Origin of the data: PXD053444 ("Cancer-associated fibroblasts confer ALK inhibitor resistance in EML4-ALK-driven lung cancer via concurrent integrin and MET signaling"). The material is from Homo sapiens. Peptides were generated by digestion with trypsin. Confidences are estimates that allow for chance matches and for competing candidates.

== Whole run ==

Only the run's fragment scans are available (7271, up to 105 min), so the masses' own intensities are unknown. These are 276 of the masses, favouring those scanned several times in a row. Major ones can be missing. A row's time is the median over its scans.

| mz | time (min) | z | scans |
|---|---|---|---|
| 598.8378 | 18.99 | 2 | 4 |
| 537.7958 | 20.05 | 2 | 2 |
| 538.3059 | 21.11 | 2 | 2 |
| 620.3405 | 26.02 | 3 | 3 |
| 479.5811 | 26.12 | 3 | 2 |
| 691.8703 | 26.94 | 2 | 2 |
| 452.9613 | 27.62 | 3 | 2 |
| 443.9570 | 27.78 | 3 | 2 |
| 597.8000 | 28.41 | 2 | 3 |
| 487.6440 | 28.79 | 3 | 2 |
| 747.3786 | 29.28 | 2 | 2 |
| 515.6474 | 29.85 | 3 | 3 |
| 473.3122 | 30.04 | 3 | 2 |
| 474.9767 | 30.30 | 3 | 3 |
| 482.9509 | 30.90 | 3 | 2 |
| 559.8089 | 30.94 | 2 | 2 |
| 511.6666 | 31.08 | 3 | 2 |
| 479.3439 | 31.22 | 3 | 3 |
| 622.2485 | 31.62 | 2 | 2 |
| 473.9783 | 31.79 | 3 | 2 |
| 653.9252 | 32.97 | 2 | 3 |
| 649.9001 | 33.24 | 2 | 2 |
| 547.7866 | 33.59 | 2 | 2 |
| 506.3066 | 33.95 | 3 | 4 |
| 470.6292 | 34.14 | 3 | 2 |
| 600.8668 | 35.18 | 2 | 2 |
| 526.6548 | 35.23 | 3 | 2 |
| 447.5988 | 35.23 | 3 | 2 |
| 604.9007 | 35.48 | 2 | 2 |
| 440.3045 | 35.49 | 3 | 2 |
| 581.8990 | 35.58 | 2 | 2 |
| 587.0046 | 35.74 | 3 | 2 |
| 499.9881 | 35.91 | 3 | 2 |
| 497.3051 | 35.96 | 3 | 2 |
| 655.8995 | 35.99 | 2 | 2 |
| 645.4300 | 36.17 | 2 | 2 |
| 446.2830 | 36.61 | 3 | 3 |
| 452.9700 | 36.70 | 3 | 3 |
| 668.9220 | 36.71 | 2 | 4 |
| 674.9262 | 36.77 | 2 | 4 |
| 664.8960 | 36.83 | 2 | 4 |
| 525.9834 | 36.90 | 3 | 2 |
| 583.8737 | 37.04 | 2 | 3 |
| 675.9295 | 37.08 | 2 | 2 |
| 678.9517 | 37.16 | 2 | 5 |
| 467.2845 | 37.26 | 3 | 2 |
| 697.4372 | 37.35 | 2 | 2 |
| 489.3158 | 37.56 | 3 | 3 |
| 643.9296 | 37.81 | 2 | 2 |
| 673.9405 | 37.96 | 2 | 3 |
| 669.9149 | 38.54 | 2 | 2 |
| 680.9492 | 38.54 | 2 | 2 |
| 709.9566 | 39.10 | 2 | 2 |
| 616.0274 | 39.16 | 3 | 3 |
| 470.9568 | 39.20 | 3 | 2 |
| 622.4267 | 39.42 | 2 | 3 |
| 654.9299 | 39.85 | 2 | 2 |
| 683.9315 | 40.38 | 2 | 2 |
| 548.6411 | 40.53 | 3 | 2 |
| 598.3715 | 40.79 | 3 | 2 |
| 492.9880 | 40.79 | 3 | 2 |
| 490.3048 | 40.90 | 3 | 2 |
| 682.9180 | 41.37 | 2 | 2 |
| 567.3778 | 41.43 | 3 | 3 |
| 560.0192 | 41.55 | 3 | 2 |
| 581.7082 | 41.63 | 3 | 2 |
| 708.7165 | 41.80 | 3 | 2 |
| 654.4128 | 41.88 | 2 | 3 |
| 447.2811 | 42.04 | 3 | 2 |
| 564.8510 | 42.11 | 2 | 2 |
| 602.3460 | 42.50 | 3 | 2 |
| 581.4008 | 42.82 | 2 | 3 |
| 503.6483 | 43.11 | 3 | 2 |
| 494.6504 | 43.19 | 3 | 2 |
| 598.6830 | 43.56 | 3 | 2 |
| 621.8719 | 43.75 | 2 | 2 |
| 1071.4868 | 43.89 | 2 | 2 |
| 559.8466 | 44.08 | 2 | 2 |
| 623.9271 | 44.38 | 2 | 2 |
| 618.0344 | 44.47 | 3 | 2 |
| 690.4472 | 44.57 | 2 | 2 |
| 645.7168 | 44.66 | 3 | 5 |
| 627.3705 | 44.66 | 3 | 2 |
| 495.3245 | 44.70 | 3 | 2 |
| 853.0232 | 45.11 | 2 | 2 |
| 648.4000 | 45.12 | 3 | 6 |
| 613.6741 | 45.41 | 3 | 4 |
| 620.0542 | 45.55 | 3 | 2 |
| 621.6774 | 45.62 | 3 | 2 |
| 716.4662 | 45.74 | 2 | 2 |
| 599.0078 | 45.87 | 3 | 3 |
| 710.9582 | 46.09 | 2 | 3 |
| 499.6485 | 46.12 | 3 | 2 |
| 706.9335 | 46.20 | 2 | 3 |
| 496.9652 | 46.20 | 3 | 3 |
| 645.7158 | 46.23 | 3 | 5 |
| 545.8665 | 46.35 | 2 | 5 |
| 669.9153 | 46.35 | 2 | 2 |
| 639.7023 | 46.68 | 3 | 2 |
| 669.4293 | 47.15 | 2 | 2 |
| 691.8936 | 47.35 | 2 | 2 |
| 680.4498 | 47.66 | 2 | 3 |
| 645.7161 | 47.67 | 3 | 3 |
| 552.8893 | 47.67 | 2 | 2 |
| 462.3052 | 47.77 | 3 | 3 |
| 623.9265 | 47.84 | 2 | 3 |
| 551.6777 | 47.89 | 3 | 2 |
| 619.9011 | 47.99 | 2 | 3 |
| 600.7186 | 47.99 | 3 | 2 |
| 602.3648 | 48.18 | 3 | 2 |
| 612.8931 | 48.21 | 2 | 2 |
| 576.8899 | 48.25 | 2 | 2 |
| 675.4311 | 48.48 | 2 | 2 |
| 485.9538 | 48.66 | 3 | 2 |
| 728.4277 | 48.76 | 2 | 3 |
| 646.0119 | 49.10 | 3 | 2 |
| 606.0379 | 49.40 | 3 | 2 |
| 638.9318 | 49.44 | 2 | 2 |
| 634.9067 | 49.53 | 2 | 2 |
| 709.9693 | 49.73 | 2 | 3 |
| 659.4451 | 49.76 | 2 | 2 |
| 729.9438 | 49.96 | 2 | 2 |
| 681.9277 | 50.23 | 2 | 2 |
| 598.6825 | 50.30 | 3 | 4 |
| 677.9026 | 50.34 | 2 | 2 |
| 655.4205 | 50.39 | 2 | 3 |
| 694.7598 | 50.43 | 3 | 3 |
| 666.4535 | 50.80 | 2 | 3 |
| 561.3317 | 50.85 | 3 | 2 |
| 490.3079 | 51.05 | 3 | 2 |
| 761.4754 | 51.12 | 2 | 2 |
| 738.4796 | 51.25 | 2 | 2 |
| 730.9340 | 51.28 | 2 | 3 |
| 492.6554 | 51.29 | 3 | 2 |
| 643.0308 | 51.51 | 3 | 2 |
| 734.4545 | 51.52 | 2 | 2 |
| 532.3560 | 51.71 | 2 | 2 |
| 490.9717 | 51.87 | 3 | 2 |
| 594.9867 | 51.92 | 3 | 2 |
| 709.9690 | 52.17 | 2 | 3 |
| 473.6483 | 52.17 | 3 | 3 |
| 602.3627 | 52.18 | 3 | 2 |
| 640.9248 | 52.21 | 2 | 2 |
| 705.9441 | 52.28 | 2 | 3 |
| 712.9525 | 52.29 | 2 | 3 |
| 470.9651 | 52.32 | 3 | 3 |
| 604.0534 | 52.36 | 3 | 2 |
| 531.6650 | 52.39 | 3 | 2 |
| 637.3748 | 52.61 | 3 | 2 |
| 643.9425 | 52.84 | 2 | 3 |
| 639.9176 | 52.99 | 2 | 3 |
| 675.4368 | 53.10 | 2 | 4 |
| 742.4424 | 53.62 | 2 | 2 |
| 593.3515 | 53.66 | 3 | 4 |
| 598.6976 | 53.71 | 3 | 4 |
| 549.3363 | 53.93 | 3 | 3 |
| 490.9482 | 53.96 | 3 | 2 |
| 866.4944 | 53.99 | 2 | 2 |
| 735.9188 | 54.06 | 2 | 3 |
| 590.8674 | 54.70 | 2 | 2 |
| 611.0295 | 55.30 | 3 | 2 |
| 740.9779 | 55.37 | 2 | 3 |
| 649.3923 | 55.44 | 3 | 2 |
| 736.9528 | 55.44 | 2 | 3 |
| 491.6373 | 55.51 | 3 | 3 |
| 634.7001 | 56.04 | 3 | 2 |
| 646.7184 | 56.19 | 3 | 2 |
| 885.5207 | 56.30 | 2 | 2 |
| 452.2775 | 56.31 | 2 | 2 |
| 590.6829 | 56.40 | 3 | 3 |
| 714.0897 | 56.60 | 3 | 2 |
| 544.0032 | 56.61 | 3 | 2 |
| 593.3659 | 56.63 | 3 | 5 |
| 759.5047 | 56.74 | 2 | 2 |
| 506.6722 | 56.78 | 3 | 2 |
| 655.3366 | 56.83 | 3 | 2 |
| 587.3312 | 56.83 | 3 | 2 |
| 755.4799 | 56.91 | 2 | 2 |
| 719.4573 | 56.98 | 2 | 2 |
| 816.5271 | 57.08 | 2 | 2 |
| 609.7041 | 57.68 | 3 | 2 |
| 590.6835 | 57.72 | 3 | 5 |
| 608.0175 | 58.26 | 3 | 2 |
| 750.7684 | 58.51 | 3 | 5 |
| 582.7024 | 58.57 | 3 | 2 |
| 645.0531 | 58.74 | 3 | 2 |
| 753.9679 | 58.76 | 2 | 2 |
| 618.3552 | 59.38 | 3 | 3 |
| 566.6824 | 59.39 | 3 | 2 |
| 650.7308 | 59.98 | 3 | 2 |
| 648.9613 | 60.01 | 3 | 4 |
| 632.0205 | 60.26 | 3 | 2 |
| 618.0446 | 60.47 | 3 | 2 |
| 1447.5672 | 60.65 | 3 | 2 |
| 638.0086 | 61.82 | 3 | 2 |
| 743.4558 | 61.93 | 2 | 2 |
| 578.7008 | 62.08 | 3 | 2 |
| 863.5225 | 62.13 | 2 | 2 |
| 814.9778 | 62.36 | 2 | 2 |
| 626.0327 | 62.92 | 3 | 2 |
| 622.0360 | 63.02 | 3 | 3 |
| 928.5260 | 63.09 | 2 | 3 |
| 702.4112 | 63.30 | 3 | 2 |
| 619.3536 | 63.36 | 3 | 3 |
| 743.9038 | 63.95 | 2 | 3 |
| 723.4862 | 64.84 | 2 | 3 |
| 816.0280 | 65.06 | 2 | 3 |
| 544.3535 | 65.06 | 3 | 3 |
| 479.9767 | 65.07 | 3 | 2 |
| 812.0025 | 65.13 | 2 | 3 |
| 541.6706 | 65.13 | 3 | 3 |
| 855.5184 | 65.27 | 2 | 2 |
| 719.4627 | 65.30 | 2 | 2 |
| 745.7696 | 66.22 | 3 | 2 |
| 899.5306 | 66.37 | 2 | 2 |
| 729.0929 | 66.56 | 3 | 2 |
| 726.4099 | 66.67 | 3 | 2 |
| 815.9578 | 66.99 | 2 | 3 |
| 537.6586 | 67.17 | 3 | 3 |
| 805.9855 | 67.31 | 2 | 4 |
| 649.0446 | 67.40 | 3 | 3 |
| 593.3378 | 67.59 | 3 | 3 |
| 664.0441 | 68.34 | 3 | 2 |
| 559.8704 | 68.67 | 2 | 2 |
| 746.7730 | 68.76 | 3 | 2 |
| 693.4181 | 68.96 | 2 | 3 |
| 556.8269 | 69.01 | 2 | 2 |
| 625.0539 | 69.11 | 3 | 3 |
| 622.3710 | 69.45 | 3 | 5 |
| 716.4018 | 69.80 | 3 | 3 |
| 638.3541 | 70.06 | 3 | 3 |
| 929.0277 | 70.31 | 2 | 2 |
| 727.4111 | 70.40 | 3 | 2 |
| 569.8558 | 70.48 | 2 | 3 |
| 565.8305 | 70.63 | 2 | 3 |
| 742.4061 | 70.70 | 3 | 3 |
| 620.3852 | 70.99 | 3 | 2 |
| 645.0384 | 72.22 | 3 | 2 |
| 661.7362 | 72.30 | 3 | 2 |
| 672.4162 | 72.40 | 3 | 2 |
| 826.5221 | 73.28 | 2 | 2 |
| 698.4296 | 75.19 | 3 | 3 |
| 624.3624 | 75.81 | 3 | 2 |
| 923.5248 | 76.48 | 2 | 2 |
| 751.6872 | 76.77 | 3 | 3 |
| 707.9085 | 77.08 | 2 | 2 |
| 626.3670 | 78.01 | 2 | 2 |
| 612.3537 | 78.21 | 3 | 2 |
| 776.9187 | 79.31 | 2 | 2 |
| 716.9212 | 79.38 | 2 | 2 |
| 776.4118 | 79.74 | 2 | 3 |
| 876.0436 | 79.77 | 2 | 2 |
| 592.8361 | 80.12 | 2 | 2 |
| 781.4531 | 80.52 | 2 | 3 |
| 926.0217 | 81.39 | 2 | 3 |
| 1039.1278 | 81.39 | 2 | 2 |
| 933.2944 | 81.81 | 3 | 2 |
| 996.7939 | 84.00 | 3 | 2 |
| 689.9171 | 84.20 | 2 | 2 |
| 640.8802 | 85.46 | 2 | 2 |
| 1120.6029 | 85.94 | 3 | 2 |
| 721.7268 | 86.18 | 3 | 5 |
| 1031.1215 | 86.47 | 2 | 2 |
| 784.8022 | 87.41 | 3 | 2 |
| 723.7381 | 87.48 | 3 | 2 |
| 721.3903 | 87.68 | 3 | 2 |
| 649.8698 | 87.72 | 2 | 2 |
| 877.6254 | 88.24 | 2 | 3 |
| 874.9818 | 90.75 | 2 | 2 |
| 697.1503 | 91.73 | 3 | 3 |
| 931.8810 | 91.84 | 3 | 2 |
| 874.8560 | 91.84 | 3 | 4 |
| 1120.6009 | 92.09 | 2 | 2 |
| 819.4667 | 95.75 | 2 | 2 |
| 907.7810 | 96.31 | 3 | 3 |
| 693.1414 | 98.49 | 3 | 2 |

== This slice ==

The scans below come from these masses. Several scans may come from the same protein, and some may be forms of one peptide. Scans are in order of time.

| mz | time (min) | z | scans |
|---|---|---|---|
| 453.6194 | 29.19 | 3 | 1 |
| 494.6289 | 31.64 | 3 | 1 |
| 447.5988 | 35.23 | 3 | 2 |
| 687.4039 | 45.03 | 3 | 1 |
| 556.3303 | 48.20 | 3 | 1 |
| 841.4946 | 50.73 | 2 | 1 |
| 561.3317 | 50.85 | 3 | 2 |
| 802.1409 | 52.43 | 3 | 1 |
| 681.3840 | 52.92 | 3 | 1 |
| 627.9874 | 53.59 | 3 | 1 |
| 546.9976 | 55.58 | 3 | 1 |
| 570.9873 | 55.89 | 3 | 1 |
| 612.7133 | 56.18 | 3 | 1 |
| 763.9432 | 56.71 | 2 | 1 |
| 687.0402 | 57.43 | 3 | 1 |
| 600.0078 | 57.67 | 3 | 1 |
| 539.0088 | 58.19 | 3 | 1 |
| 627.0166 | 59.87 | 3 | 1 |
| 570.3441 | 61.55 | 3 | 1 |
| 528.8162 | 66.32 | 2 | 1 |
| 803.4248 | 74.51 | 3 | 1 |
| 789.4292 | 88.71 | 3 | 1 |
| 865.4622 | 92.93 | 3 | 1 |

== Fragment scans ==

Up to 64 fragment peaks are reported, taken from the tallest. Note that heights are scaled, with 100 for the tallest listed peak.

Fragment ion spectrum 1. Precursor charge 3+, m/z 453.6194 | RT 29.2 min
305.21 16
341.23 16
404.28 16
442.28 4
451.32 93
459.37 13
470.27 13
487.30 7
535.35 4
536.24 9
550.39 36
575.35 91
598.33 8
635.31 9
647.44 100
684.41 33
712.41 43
Top hit: [TMTpro]-VNGHPVK[TMTpro] (confidence 99%)
Explained peaks: 305.21 (intact tag), 404.28 (b1), 451.32 (y1), 550.39 (y2), 575.35 (b3), 647.44 (y3), 684.41 (a4), 712.41 (b4)

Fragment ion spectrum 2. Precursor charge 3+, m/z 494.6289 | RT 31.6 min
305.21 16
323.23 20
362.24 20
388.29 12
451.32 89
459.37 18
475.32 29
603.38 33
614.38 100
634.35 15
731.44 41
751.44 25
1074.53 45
Top hit: [TMTpro]-GIQQHYK[TMTpro] (confidence 99%)
Explained peaks: 305.21 (intact tag), 362.24 (b1), 451.32 (y1), 475.32 (b2), 603.38 (b3), 614.38 (y2), 731.44 (b4), 751.44 (y3)

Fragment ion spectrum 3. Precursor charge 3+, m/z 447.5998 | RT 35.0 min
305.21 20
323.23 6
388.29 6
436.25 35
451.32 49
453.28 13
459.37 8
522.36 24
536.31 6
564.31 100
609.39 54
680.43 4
Top hit: [TMTpro]-MQPASAK[TMTpro] (confidence 99%)
Explained peaks: 305.21 (intact tag), 436.25 (b1), 451.32 (y1), 522.36 (y2), 536.31 (a2), 564.31 (b2), 609.39 (y3), 680.43 (y4)

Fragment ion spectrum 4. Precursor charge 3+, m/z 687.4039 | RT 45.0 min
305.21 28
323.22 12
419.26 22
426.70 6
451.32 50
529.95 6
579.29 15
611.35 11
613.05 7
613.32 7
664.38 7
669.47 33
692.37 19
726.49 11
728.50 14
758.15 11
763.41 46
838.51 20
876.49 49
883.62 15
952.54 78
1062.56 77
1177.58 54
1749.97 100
Top hit: [TMTpro]-NC[Carbamidomethyl]LALADDK[TMTpro]K[TMTpro] (confidence 99%)
Explained peaks: 305.21 (intact tag), 419.26 (b1), 451.32 (y1), 579.29 (b2), 664.38 (a3), 692.37 (b3), 763.41 (b4), 876.49 (b5), 883.62 (y2), 1062.56 (b7), 1177.58 (b8)

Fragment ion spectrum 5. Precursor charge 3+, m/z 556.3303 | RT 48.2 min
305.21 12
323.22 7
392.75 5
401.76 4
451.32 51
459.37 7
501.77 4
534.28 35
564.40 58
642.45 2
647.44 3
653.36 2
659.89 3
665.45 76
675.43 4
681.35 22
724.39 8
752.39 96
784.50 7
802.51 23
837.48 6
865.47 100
Top hit: [TMTpro]-NDFAIHTLK[TMTpro] (confidence 99%)
Explained peaks: 305.21 (intact tag), 392.75 (y4-H2O^2+), 401.76 (y4^2+), 451.32 (y1), 501.77 (b6^2+), 534.28 (b2), 564.40 (y2), 647.44 (y3-H2O), 653.36 (a3), 665.45 (y3), 681.35 (b3), 724.39 (a4), 752.39 (b4), 784.50 (y4-H2O), 802.51 (y4), 837.48 (a5), 865.47 (b5)

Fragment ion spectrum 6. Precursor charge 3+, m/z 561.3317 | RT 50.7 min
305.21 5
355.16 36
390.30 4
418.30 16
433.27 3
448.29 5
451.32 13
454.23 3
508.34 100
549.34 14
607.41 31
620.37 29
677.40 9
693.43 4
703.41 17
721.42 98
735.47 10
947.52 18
Top hit: [TMTpro]-IMATPEQVGK[TMTpro] (confidence 99%)
Explained peaks: 305.21 (intact tag), 355.16 (internal PEQ), 390.30 (a1), 418.30 (b1), 451.32 (y1), 454.23 (internal PEQV), 508.34 (y2), 549.34 (b2), 607.41 (y3), 620.37 (b3), 693.43 (a4), 703.41 (b4-H2O), 721.42 (b4), 735.47 (y4), 947.52 (b6)

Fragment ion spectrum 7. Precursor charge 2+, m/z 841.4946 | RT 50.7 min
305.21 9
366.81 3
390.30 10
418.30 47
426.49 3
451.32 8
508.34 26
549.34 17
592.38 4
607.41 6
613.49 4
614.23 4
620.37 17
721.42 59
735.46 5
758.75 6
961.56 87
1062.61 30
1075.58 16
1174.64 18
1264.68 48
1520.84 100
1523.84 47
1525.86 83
Same neutral mass as scan 6, in a different charge state and at about the same time. Recurring here: that scan's b1, b2, b3, b4, y1, y2, y3 and y4.
Top hit: [TMTpro]-IMATPEQVGK[TMTpro] (confidence 99%)
Explained peaks: 305.21 (intact tag), 390.30 (a1), 418.30 (b1), 451.32 (y1), 508.34 (y2), 549.34 (b2), 592.38 (a3), 607.41 (y3), 620.37 (b3), 721.42 (b4), 735.46 (y4), 961.56 (y6), 1062.61 (y7), 1075.58 (b7), 1174.64 (b8), 1264.68 (y9)

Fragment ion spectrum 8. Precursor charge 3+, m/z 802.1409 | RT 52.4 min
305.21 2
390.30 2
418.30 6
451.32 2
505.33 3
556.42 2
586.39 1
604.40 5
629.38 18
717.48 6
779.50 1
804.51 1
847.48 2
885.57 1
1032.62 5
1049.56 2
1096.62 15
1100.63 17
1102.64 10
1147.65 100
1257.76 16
Top hit: [TMTpro]-LSVISVEDPPQRTAGVK[TMTpro] (confidence 99%)
Explained peaks: 305.21 (intact tag), 390.30 (a1), 418.30 (b1), 451.32 (y1), 505.33 (b2), 586.39 (b3-H2O), 604.40 (b3), 629.38 (y9^2+), 717.48 (b4), 779.50 (y5), 804.51 (b5), 885.57 (b6-H2O), 1032.62 (b7), 1147.65 (b8), 1257.76 (y9)

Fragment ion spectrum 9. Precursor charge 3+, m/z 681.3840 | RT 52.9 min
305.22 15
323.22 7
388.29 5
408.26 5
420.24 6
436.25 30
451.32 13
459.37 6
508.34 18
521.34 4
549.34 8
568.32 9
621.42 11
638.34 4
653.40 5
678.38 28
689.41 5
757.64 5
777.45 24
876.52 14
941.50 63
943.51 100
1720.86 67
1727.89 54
Top hit: [TMTpro]-MIEVVC[Carbamidomethyl]NDRLGK[TMTpro] (confidence 99%)
Explained peaks: 305.22 (intact tag), 408.26 (a1), 436.25 (b1), 451.32 (y1), 508.34 (y2), 521.34 (a2), 549.34 (b2), 621.42 (y3), 678.38 (b3), 777.45 (b4), 876.52 (b5)

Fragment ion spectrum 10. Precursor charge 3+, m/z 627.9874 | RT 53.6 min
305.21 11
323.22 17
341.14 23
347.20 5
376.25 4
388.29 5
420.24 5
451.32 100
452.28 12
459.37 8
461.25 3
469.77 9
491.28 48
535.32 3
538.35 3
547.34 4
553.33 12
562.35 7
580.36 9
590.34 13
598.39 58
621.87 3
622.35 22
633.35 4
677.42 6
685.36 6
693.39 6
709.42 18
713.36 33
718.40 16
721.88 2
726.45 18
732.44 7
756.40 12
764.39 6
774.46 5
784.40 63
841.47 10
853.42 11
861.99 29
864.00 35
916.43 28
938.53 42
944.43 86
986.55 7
Top hit: [TMTpro]-FTC[Carbamidomethyl]AC[Carbamidomethyl]PDQFK[TMTpro] (confidence 99%)
Explained peaks: 305.21 (intact tag), 341.14 (internal PDQ), 451.32 (y1), 452.28 (b1), 461.25 (y5-NH3^2+), 469.77 (y5^2+), 535.32 (b2-H2O), 553.33 (b2), 598.39 (y2), 685.36 (a3), 709.42 (y3-NH3), 713.36 (b3), 726.45 (y3), 756.40 (a4), 784.40 (b4), 841.47 (y4), 916.43 (a5), 938.53 (y5), 944.43 (b5)

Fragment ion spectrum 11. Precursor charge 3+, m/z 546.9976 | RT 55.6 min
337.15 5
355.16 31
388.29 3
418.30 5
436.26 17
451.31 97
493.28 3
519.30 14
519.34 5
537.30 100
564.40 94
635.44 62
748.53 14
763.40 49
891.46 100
Top hit: [TMTpro]-MTPEQLAIK[TMTpro] (confidence 99%)
Explained peaks: 337.15 (internal PEQ-H2O), 355.16 (internal PEQ), 436.26 (b1), 519.30 (b2-H2O), 537.30 (b2), 564.40 (y2), 635.44 (y3), 748.53 (y4), 763.40 (b4), 891.46 (b5)

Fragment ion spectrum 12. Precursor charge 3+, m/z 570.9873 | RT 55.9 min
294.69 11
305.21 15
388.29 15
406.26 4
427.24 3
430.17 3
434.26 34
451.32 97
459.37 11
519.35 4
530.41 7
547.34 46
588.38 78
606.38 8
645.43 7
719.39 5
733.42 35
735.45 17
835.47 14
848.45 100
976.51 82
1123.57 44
Top hit: [TMTpro]-ELWDQFHK[TMTpro] (confidence 99%)
Explained peaks: 294.69 (y2^2+), 305.21 (intact tag), 406.26 (a1), 430.17 (internal WDQ), 434.26 (b1), 451.32 (y1), 519.35 (a2), 547.34 (b2), 588.38 (y2), 733.42 (b3), 735.45 (y3), 848.45 (b4), 976.51 (b5), 1123.57 (b6)

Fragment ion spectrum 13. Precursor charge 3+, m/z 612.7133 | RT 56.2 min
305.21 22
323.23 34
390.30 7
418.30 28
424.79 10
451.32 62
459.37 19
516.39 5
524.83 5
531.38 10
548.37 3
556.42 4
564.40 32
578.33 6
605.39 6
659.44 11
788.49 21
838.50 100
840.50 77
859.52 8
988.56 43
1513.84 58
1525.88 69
Top hit: [TMTpro]-LLQEAEQRLK[TMTpro] (confidence 99%)
Explained peaks: 305.21 (intact tag), 390.30 (a1), 418.30 (b1), 424.79 (y4^2+), 451.32 (y1), 524.83 (y6^2+), 531.38 (b2), 564.40 (y2), 659.44 (b3), 788.49 (b4), 859.52 (b5), 988.56 (b6)

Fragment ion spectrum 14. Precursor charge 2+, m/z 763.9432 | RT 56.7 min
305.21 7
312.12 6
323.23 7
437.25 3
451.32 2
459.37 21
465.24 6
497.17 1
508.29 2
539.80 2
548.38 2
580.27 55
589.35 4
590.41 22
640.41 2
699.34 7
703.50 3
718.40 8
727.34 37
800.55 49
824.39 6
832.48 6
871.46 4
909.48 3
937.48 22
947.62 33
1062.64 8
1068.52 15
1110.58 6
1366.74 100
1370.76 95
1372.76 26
Top hit: none found

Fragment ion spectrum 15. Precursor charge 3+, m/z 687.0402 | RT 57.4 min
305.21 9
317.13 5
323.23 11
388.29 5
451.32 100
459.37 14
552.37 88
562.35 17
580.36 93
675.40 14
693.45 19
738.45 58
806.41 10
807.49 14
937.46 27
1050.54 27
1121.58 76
Top hit: SLSFRSQMLAMNIEK[TMTpro] (confidence 99%)
Explained peaks: 305.21 (intact tag), 317.13 (internal AMN), 451.32 (y1), 562.35 (y2-H2O), 580.36 (y2), 693.45 (y3), 806.41 (b7), 807.49 (y4), 937.46 (b8), 1050.54 (b9), 1121.58 (b10)

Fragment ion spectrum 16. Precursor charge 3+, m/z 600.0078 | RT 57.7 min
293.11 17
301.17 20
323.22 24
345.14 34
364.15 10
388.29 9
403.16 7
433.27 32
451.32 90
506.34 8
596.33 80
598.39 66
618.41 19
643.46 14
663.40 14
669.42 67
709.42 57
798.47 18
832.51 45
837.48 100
Top hit: [TMTpro]-QYIQYEAFK[TMTpro] (confidence 99%)
Explained peaks: 293.11 (internal YE), 364.15 (internal YEA), 433.27 (b1), 451.32 (y1), 596.33 (b2), 598.39 (y2), 669.42 (y3), 709.42 (b3), 798.47 (y4), 837.48 (b4)

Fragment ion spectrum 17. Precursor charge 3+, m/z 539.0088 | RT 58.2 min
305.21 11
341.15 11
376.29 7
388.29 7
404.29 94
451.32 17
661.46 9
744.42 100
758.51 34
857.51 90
Top hit: [TMTpro]-VPGEGLPLPK[TMTpro] (confidence 99%)
Explained peaks: 305.21 (intact tag), 341.15 (internal PGEG), 376.29 (a1), 404.29 (b1), 451.32 (y1), 661.46 (y3), 744.42 (b5), 758.51 (y4), 857.51 (b6)

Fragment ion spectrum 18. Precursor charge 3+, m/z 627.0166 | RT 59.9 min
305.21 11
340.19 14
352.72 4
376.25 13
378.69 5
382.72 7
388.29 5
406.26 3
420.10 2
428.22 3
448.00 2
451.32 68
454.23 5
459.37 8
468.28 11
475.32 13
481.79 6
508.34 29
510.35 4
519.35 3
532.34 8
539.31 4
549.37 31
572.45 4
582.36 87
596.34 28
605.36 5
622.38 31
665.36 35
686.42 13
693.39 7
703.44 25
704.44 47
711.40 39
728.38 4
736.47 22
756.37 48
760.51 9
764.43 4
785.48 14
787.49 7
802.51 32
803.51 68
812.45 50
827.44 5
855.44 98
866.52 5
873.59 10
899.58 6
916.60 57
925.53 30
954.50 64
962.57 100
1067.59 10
Top hit: [TMTpro]-YQC[Carbamidomethyl]VVLTEMK[TMTpro] (confidence 99%)
Explained peaks: 305.21 (intact tag), 451.32 (y1), 468.28 (b1), 582.36 (y2), 596.34 (b2), 693.39 (y3-H2O), 711.40 (y3), 728.38 (a3), 756.37 (b3), 812.45 (y4), 827.44 (a4), 855.44 (b4), 925.53 (y5), 954.50 (b5), 1067.59 (b6)

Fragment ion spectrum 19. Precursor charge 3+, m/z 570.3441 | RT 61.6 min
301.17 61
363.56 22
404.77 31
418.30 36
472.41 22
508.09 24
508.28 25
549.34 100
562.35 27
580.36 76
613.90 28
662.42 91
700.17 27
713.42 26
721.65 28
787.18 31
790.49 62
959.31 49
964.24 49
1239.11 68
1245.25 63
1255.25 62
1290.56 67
Top hit: [TMTpro]-LMLQEPLEK[TMTpro] (confidence 99%)
Explained peaks: 418.30 (b1), 549.34 (b2), 562.35 (y2-H2O), 580.36 (y2), 662.42 (b3), 790.49 (b4)

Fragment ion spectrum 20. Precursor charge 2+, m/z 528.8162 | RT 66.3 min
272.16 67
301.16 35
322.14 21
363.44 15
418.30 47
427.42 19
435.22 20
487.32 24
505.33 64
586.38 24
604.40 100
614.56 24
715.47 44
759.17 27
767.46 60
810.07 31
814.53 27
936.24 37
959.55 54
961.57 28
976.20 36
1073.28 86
Top hit: [TMTpro]-ISVYGTL (confidence 90%)
Explained peaks: 272.16 (y3-H2O), 322.14 (internal YGT), 418.30 (b1), 435.22 (y4-H2O), 487.32 (b2-H2O), 505.33 (b2), 586.38 (b3-H2O), 604.40 (b3), 767.46 (b4)

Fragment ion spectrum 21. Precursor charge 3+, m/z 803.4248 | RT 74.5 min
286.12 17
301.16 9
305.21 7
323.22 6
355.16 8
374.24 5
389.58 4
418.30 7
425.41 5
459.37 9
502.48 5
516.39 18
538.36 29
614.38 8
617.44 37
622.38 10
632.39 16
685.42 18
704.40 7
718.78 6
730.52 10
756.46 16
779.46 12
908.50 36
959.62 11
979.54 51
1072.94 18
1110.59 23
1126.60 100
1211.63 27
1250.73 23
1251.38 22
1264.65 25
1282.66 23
Top hit: [TMTpro]-LVDFEAMTAPGSEAFSK[TMTpro] (confidence 99%)
Explained peaks: 418.30 (b1), 538.36 (y2), 614.38 (b3-H2O), 632.39 (b3), 685.42 (y3), 756.46 (y4), 779.46 (b4), 908.50 (b5), 979.54 (b6), 1110.59 (b7), 1126.60 (y8), 1211.63 (b8), 1264.65 (b9-H2O), 1282.66 (b9)

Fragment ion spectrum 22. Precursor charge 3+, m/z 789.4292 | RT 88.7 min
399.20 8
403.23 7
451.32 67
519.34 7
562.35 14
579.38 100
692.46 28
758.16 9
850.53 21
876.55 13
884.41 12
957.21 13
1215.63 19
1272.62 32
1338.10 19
Top hit: NGQVELNEFLQLMSAIQK[TMTpro] (confidence 90%)
Explained peaks: 399.20 (b4), 451.32 (y1), 562.35 (y2-NH3), 579.38 (y2), 692.46 (y3), 850.53 (y5), 884.41 (b8), 1272.62 (b11)

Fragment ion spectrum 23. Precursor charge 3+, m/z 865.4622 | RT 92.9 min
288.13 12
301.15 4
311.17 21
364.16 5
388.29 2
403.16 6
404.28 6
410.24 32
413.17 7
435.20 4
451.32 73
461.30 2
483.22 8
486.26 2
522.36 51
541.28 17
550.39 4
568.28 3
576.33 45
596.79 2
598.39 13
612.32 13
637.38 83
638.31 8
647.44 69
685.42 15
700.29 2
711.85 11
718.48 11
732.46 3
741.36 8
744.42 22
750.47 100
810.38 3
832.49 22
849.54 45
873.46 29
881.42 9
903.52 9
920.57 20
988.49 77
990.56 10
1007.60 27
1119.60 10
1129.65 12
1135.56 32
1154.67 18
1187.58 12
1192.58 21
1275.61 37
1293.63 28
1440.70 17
Top hit: [TMTpro]-VGDPAEDFGTFFSAVIDAK[TMTpro] (confidence 99%)
Explained peaks: 404.28 (b1), 413.17 (internal DPAE), 451.32 (y1), 461.30 (b2), 483.22 (internal TFFS), 522.36 (y2), 576.33 (b3), 637.38 (y3), 732.46 (y4-H2O), 744.42 (b5), 750.47 (y4), 849.54 (y5), 873.46 (b6), 920.57 (y6), 988.49 (b7), 1007.60 (y7), 1135.56 (b8), 1154.67 (y8), 1192.58 (b9), 1275.61 (b10-H2O), 1293.63 (b10), 1440.70 (b11)

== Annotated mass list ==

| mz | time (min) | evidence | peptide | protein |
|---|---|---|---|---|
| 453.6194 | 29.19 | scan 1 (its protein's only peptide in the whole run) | [TMTpro]-VNGHPVK[TMTpro] | DDI2 (rests on one peptide) |
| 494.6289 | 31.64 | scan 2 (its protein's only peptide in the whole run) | [TMTpro]-GIQQHYK[TMTpro] | LYRM9 (rests on one peptide) |
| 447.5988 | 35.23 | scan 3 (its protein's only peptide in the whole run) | [TMTpro]-MQPASAK[TMTpro] | PTGES3 (rests on one peptide) |
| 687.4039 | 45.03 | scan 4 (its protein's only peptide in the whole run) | [TMTpro]-NC[Carbamidomethyl]LALADDK[TMTpro]K[TMTpro] | MACROH2A1 (rests on one peptide) |
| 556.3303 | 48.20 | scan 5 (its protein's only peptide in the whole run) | [TMTpro]-NDFAIHTLK[TMTpro] | ITFG1 (rests on one peptide) |
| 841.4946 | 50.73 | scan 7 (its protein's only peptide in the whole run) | [TMTpro]-IMATPEQVGK[TMTpro] | XRCC6 (rests on one peptide) |
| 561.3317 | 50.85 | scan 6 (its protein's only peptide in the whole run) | [TMTpro]-IMATPEQVGK[TMTpro] | XRCC6 (rests on one peptide) |
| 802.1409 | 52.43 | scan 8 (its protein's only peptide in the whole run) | [TMTpro]-LSVISVEDPPQRTAGVK[TMTpro] | ETFB (rests on one peptide) |
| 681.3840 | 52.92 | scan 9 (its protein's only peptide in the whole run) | [TMTpro]-MIEVVC[Carbamidomethyl]NDRLGK[TMTpro] | UBL5 (rests on one peptide) |
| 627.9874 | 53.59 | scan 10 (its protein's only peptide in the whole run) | [TMTpro]-FTC[Carbamidomethyl]AC[Carbamidomethyl]PDQFK[TMTpro] | HABP2 (rests on one peptide) |
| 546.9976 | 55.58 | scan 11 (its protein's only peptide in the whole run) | [TMTpro]-MTPEQLAIK[TMTpro] | PSMD14 (rests on one peptide) |
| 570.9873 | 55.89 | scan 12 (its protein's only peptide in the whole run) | [TMTpro]-ELWDQFHK[TMTpro] | TBX3 (or a close relative) (rests on one peptide) |
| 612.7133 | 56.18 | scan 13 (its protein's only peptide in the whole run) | [TMTpro]-LLQEAEQRLK[TMTpro] | COG4 (rests on one peptide) |
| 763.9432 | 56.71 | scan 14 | no label | - |
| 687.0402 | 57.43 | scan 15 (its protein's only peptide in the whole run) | SLSFRSQMLAMNIEK[TMTpro] | EIF3E (rests on one peptide) |
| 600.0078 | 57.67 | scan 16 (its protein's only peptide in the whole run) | [TMTpro]-QYIQYEAFK[TMTpro] | XPR1 (rests on one peptide) |
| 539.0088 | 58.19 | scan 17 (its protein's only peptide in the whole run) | [TMTpro]-VPGEGLPLPK[TMTpro] | DNAJB1 (rests on one peptide) |
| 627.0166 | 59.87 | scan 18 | [TMTpro]-YQC[Carbamidomethyl]VVLTEMK[TMTpro] | UBA6 |
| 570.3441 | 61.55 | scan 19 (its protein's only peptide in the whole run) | [TMTpro]-LMLQEPLEK[TMTpro] | COX19 (rests on one peptide) |
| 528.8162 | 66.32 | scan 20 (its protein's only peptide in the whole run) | [TMTpro]-ISVYGTL | NEU1 (rests on one peptide) |
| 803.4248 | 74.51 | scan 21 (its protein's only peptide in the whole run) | [TMTpro]-LVDFEAMTAPGSEAFSK[TMTpro] | TTC13 (rests on one peptide) |
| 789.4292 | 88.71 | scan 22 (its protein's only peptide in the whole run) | NGQVELNEFLQLMSAIQK[TMTpro] | GPD2 (rests on one peptide) |
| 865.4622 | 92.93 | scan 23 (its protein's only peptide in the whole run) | [TMTpro]-VGDPAEDFGTFFSAVIDAK[TMTpro] | ALDH4A1 (rests on one peptide) |